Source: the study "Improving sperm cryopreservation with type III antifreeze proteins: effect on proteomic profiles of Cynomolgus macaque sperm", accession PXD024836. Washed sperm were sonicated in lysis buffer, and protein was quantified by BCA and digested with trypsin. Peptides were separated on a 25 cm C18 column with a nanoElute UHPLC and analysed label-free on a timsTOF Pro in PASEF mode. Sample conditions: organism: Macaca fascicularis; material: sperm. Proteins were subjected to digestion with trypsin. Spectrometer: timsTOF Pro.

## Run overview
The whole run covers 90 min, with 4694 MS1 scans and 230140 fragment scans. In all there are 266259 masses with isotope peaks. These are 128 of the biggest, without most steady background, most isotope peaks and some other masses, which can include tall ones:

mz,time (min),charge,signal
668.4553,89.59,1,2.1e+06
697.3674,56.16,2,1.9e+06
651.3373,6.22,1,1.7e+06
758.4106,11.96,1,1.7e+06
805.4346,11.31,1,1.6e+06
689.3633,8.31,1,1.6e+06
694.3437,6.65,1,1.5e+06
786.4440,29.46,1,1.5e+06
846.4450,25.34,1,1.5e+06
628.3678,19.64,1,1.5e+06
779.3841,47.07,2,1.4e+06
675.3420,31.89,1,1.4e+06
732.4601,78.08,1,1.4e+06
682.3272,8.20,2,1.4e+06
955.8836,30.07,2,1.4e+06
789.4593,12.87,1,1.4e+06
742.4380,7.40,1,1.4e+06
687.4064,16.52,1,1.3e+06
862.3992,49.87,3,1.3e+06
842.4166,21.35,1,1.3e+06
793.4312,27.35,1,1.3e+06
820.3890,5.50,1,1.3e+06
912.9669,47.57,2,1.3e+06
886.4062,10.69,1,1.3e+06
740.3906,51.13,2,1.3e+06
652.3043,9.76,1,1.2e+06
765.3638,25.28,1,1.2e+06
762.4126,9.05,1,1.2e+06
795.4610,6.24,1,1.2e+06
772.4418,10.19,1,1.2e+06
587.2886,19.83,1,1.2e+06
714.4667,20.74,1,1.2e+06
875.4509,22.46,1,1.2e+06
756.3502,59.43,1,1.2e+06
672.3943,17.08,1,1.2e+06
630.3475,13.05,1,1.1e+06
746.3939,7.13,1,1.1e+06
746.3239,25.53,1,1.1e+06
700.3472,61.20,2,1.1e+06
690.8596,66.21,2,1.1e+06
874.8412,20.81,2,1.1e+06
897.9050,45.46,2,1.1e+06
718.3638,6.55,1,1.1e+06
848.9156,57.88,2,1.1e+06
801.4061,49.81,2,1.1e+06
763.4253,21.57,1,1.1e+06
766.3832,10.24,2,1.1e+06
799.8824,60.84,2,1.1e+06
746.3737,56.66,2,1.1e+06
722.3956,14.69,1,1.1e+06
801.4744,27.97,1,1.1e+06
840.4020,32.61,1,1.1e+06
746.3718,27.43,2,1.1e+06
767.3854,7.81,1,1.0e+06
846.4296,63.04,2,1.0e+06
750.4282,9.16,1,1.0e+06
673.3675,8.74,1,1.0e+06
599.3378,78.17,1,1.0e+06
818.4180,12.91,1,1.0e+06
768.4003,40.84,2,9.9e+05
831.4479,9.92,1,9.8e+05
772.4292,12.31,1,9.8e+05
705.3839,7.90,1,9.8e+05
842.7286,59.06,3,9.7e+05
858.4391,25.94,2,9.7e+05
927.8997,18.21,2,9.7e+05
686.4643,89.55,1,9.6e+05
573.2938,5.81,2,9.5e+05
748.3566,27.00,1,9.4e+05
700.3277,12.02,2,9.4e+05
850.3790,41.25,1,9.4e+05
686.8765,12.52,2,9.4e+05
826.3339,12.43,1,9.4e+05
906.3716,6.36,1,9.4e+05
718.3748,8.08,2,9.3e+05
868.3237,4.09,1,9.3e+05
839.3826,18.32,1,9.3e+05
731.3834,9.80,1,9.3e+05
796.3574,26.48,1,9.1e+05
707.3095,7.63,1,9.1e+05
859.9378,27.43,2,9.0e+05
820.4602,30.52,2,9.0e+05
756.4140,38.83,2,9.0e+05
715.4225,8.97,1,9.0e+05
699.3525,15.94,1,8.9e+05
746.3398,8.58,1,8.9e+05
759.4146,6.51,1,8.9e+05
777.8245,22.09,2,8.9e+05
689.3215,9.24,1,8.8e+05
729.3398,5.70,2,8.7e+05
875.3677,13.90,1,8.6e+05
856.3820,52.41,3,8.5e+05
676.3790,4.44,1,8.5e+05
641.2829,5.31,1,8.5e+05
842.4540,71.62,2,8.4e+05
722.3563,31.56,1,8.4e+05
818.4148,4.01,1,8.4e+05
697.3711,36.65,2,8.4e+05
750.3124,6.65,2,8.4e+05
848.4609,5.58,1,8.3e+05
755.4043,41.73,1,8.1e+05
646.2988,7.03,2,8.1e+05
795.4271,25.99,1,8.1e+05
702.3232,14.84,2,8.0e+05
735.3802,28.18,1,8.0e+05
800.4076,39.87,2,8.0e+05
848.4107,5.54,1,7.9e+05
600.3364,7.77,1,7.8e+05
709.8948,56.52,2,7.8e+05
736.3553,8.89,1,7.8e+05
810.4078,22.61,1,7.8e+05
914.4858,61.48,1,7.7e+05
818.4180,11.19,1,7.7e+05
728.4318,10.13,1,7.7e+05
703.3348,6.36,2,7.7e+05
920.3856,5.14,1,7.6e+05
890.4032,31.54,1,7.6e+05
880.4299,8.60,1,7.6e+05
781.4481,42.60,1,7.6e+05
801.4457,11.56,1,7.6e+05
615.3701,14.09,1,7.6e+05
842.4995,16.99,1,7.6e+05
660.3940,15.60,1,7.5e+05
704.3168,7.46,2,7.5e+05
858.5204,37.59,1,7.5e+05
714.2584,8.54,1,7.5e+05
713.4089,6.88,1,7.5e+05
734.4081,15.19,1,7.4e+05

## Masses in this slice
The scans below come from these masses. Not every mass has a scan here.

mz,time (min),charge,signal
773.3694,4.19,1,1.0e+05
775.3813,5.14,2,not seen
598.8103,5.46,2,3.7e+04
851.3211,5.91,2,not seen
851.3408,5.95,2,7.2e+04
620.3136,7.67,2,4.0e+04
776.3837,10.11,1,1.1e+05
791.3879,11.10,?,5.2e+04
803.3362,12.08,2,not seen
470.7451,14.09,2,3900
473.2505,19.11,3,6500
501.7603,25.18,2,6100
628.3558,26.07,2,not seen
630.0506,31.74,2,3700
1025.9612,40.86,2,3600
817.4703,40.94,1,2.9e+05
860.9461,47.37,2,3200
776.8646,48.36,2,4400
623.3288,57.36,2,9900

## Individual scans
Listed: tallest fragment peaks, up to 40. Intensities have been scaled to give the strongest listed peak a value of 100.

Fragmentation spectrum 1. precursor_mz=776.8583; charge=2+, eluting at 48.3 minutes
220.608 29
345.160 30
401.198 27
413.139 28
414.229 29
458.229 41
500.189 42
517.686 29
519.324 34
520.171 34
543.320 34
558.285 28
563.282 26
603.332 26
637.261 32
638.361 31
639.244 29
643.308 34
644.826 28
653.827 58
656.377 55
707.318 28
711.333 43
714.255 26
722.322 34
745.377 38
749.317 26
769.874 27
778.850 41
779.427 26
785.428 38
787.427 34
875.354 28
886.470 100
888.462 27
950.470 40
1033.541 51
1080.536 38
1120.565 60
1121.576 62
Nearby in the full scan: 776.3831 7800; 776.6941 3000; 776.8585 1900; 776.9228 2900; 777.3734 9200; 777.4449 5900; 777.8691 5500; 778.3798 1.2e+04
Marked peaks:
519.324 → y4
656.377 → y5 +H
785.428 → y6 +E
886.470 → y7 +T
1033.541 → y8 +F
1120.565 → y9 +S
653.827 → y10²⁺ +W
711.333 → y11²⁺ +D
520.171 → b4
644.826 → y10-H2O²⁺
1121.576 → y9 iso1
Assignment: MDWSFTEHFKPK
Posterior probability: 99%

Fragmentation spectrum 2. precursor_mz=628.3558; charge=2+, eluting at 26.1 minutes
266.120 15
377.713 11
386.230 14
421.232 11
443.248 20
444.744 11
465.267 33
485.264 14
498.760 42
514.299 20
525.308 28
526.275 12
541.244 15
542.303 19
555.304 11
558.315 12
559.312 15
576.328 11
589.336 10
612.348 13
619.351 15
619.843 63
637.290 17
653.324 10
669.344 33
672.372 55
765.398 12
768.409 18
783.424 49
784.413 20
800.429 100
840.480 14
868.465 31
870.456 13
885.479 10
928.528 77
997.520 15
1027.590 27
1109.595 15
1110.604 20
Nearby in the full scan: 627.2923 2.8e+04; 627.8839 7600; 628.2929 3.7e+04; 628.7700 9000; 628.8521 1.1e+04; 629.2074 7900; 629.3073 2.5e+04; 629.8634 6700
Marked peaks:
525.308 → y4
672.372 → y5 +F
800.429 → y6 +Q
928.528 → y7 +K
1027.590 → y8 +V
514.299 → y8²⁺
868.465 → b7
498.760 → b8²⁺ +Q
1109.595 → b9 +I
555.304 → b9²⁺
619.351 → prec-H2O²⁺
619.843 → prec-NH3²⁺
266.120 → HQ internal
541.244 → QFHQ internal
1110.604 → b9 iso1
Assignment: DLVKQFHQIK
Posterior probability: 99%

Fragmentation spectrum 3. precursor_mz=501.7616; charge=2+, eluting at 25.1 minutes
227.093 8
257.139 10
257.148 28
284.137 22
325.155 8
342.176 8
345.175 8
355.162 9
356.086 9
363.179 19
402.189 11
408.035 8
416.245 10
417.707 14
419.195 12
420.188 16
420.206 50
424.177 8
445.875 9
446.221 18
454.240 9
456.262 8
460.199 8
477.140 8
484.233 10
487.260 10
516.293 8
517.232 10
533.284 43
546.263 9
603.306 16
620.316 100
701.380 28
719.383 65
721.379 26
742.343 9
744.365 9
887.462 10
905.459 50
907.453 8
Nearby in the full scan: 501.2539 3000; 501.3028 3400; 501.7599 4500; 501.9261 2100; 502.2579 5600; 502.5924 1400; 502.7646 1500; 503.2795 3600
Marked peaks:
363.179 → y3 +SEK
420.206 → y4 +G
533.284 → y5 +L
620.316 → y6 +S
719.383 → y7 +V
905.459 → y8 +W
284.137 → b2 +PW
345.175 → y3-H2O
402.189 → y4-H2O
701.380 → y7-H2O
Assignment: PWVSLGSEK
Posterior probability: 99%

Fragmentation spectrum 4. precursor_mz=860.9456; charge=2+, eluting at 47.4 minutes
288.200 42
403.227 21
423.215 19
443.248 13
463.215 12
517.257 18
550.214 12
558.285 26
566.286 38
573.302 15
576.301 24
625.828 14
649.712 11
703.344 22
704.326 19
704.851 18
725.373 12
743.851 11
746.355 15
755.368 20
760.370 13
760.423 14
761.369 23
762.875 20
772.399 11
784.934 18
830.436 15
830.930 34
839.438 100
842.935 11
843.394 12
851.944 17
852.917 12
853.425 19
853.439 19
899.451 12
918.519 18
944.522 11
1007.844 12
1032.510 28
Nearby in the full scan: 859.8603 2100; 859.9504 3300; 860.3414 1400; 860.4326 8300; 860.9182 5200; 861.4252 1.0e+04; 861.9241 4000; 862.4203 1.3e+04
Marked peaks:
576.301 → y5
443.248 → b4
1032.510 → b9
558.285 → y5-H2O
851.944 → prec-H2O²⁺
Assignment: VLETVFDEVIMVDVL
Posterior probability: 60%

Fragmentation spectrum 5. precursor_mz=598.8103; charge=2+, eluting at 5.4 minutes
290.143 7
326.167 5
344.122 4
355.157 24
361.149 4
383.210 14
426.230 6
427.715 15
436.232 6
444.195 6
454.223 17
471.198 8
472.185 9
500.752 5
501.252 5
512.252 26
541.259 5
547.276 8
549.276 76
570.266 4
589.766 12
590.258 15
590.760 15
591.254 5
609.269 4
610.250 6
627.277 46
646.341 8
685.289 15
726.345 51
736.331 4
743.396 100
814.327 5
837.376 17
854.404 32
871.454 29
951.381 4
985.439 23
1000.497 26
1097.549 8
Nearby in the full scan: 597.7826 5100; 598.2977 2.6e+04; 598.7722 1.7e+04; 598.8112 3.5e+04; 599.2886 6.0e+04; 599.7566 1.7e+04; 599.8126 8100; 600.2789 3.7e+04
Marked peaks:
290.143 → y2 +DR
547.276 → y4 +KE
646.341 → y5 +V
743.396 → y6 +P
871.454 → y7 +Q
436.232 → y7²⁺
1000.497 → y8 +E
500.752 → y8²⁺
1097.549 → y9 +P
549.276 → y9²⁺
326.167 → b3 +VPE
454.223 → b4 +Q
427.715 → y7-NH3²⁺
426.230 → a4
355.157 → PEQ internal
501.252 → y8²⁺ iso1
Assignment: VPEQPVKEDR
Posterior probability: 99%

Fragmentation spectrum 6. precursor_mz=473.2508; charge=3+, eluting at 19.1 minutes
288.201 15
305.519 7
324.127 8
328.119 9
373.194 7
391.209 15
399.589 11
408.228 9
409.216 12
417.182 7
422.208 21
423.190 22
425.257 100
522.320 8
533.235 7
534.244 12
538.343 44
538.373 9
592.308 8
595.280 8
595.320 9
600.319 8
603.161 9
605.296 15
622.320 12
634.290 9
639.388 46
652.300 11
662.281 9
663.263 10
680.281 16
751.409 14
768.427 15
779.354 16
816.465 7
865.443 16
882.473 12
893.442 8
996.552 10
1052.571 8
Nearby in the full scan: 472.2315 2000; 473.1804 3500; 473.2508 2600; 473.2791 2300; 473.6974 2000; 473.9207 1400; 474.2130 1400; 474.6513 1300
Marked peaks:
288.201 → y2 +IR
425.257 → y3 +H
538.343 → y4 +I
639.388 → y5 +T
768.427 → y6 +E
882.473 → y7 +N
1052.571 → y9 +GL
595.320 → y10²⁺ +H
423.190 → b4
779.354 → b7 +LNE
622.320 → b11²⁺
408.228 → y3-NH3
751.409 → y6-NH3
865.443 → y7-NH3
324.127 → EHG internal
422.208 → HGLN internal
Assignment: VEHGLNETIHIR
Posterior probability: 99%

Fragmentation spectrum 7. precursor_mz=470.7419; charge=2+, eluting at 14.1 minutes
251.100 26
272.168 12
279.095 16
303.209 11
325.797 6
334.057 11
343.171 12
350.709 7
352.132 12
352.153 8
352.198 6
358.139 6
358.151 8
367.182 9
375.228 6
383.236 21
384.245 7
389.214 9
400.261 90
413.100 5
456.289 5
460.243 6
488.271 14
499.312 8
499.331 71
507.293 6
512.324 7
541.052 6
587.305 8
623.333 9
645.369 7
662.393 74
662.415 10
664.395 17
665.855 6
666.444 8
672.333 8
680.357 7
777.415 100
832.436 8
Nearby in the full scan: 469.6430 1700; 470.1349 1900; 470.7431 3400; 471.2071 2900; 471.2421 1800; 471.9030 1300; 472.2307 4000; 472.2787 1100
Marked peaks:
272.168 → y2 +PR
400.261 → y3 +K
499.331 → y4 +V
662.393 → y5 +Y
777.415 → y6 +D
389.214 → y6²⁺
279.095 → b2 +YD
383.236 → y3-NH3
645.369 → y5-NH3
251.100 → a2
Assignment: YDYVKPR
Posterior probability: 99%

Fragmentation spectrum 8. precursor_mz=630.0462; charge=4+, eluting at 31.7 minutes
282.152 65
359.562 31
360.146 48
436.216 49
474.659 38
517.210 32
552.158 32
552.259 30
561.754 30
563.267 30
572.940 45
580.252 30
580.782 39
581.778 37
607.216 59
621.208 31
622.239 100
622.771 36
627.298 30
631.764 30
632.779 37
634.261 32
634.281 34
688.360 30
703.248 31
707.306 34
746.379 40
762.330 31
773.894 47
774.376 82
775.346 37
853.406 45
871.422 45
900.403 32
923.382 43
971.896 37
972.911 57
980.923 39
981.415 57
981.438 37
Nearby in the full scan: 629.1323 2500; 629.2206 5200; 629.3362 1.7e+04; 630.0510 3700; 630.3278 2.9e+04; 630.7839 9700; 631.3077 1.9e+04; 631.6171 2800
Marked peaks: -
Assignment: no peptide assigned

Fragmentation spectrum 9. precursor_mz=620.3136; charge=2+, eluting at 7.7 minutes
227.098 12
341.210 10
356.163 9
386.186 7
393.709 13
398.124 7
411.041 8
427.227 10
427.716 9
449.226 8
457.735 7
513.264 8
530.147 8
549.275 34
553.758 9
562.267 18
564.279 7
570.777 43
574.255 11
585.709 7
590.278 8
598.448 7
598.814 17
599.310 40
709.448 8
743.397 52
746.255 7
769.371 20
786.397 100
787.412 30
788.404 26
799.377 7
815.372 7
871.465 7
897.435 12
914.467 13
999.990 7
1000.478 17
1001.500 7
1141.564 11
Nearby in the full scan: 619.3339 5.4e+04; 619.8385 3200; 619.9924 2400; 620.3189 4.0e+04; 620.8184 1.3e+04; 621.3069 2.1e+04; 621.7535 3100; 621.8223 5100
Marked peaks:
590.278 → y4
786.397 → y6 +PV
393.709 → y6²⁺
914.467 → y7 +Q
457.735 → y7²⁺
570.777 → y9²⁺ +PE
769.371 → y6-NH3
897.435 → y7-NH3
449.226 → y7-NH3²⁺
513.264 → y8-H2O²⁺
562.267 → y9-NH3²⁺
Assignment: VPEQPVK(carb)EDR
Posterior probability: 40%

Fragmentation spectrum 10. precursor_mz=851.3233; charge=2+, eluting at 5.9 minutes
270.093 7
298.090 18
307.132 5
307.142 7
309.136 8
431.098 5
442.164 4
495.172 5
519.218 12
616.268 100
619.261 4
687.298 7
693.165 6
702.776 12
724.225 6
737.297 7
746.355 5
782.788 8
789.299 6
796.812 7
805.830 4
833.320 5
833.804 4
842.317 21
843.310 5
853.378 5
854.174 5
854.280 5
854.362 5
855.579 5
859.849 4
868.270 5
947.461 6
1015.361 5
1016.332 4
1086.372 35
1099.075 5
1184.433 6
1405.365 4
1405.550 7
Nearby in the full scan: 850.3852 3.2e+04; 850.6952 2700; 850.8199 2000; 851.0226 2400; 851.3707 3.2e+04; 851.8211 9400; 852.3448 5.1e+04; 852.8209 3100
Marked peaks:
307.142 → y2 +C(cam)K
519.218 → y4 +PD
616.268 → y5 +P
687.298 → y6 +A
702.776 → y12²⁺
782.788 → y13²⁺ +C(cam)
298.090 → b2 +HC(cam)
724.225 → b5 +HC(cam)E
868.270 → b7 +SG
1086.372 → b9 +FA
842.317 → prec-H2O²⁺
Assignment: HC(cam)HC(cam)ESGFAPPDC(cam)K
Posterior probability: 99%

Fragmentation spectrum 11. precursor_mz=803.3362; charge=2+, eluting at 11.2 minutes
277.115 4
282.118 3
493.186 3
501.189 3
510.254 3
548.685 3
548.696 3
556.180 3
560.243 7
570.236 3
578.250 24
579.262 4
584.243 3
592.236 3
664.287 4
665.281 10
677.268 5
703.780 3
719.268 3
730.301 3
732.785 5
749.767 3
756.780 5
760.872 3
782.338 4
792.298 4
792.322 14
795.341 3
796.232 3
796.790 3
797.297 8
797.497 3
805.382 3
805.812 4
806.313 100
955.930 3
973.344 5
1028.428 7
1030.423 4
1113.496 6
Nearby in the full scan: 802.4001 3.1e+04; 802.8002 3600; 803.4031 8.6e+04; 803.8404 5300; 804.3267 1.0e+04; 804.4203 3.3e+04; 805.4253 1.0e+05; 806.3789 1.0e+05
Marked peaks:
578.250 → y5
1113.496 → y9
665.281 → y11²⁺ +TD
277.115 → b2 +FE
493.186 → b4 +TD
1028.428 → b8
730.301 → b12²⁺
560.243 → y5-H2O
Assignment: FETDTYRDPSC(cam)SK
Posterior probability: 55%

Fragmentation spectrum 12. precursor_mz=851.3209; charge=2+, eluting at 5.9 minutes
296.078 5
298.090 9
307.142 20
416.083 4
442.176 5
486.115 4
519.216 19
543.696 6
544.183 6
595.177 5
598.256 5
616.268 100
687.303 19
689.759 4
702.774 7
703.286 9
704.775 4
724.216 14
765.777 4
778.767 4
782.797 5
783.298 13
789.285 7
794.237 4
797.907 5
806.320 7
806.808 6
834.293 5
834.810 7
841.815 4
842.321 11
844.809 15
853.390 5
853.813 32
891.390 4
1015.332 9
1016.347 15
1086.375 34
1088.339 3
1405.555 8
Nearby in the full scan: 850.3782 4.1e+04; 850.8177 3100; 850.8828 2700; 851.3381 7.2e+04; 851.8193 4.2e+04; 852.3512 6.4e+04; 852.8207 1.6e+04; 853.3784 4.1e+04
The same precursor as scan 10 and at about the same time. The peaks in common include scan 10's b5, b9, y2, y4, y5, y6, y12²⁺ and y13²⁺.
Marked peaks:
307.142 → y2 +C(cam)K
519.216 → y4 +PD
616.268 → y5 +P
687.303 → y6 +A
891.390 → y8 +GF
702.774 → y12²⁺
782.797 → y13²⁺ +C(cam)
298.090 → b2 +HC(cam)
595.177 → b4 +HC(cam)
724.216 → b5 +E
1015.332 → b8 +SGF
1086.375 → b9 +A
543.696 → b9²⁺
598.256 → y5-H2O
842.321 → prec-H2O²⁺
Assignment: HC(cam)HC(cam)ESGFAPPDC(cam)K
Posterior probability: 99%

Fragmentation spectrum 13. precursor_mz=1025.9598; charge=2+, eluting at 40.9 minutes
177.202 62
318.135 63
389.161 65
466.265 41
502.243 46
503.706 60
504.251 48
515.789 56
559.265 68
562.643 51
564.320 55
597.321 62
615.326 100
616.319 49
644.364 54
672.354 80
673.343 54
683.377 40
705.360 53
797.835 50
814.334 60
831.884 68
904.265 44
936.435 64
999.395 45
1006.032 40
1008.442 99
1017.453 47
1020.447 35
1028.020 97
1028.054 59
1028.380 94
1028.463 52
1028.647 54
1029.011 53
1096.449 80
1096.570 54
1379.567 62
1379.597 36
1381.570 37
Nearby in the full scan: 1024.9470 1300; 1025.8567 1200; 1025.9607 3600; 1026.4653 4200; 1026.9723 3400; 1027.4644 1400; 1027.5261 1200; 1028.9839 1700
Marked peaks:
999.395 → y8
1096.449 → y9 +P
1379.567 → y12 +PAD
831.884 → y15²⁺ +LLG
389.161 → b4
502.243 → b5 +L
615.326 → b6 +L
672.354 → b7 +G
597.321 → b6-H2O
1017.453 → prec-NH3²⁺
Assignment: STEALLGPADPWSSSQHMH
Posterior probability: 80%

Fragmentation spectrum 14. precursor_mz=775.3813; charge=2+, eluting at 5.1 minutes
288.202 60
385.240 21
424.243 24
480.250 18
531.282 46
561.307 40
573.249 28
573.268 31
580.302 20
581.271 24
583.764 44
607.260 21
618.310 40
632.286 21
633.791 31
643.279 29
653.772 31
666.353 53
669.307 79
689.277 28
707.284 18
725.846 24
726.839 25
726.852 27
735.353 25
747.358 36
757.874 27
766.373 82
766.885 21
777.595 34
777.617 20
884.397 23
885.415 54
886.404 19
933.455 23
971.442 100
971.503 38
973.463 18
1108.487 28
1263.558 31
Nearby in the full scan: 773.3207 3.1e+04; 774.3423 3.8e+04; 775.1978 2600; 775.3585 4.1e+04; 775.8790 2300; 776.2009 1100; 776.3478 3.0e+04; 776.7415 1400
Marked peaks:
288.202 → y2 +LR
531.282 → y4 +QD
618.310 → y5 +S
747.358 → y6 +E
884.397 → y7 +H
971.442 → y8 +S
1108.487 → y9 +H
633.791 → y11²⁺ +TG
669.307 → y12²⁺ +A
725.846 → y13²⁺ +I
385.240 → b4
666.353 → b7 +GHS
424.243 → b5-H2O
561.307 → b6-H2O
766.373 → prec-H2O²⁺
Assignment: VIATGHSHESQDLR
Posterior probability: 99%

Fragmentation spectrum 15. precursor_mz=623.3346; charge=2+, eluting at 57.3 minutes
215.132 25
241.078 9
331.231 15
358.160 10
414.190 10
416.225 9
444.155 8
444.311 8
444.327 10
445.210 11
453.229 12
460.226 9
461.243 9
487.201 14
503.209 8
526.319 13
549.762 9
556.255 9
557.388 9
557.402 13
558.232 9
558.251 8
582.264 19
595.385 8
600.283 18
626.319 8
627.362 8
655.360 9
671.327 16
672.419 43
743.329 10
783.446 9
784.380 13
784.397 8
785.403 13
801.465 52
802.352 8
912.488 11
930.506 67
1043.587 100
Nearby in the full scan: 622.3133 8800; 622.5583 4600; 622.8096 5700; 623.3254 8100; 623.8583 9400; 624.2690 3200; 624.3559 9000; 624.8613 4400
Marked peaks:
331.231 → y3 +ALK
444.311 → y4 +L
557.402 → y5 +L
672.419 → y6 +D
801.465 → y7 +E
930.506 → y8 +E
1043.587 → y9 +L
445.210 → b4
802.352 → b7 +EDL
783.446 → y7-H2O
912.488 → y8-H2O
358.160 → EDL internal
487.201 → LEED internal
503.209 → MLEE internal
Assignment: AMLEEDLLALK
Posterior probability: 99%

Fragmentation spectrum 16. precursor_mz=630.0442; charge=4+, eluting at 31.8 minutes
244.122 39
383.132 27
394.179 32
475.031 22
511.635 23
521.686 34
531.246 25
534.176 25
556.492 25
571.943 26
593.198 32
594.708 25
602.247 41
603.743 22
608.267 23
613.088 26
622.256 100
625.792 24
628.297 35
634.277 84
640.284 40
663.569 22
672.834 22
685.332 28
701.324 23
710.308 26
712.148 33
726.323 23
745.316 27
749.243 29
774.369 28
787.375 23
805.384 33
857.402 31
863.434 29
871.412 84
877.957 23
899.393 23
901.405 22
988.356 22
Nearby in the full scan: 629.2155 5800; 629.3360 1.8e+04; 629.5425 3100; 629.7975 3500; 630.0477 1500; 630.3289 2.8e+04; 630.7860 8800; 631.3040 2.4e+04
Marked peaks: -
Assignment: no peptide assigned

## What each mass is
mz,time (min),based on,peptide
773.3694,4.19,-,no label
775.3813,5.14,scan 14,VIATGHSHESQDLR
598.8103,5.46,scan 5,VPEQPVKEDR
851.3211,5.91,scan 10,HC(cam)HC(cam)ESGFAPPDC(cam)K
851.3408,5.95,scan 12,HC(cam)HC(cam)ESGFAPPDC(cam)K
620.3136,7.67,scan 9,VPEQPVK(carb)EDR (only a guess)
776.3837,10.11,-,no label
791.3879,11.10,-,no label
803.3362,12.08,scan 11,FETDTYRDPSC(cam)SK (uncertain)
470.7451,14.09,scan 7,YDYVKPR
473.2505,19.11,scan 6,VEHGLNETIHIR
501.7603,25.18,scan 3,PWVSLGSEK
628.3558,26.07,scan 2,DLVKQFHQIK
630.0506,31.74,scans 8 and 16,no label
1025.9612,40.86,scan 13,STEALLGPADPWSSSQHMH (uncertain)
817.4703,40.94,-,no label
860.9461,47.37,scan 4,VLETVFDEVIMVDVL (uncertain)
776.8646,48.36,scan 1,MDWSFTEHFKPK
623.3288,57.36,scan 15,AMLEEDLLALK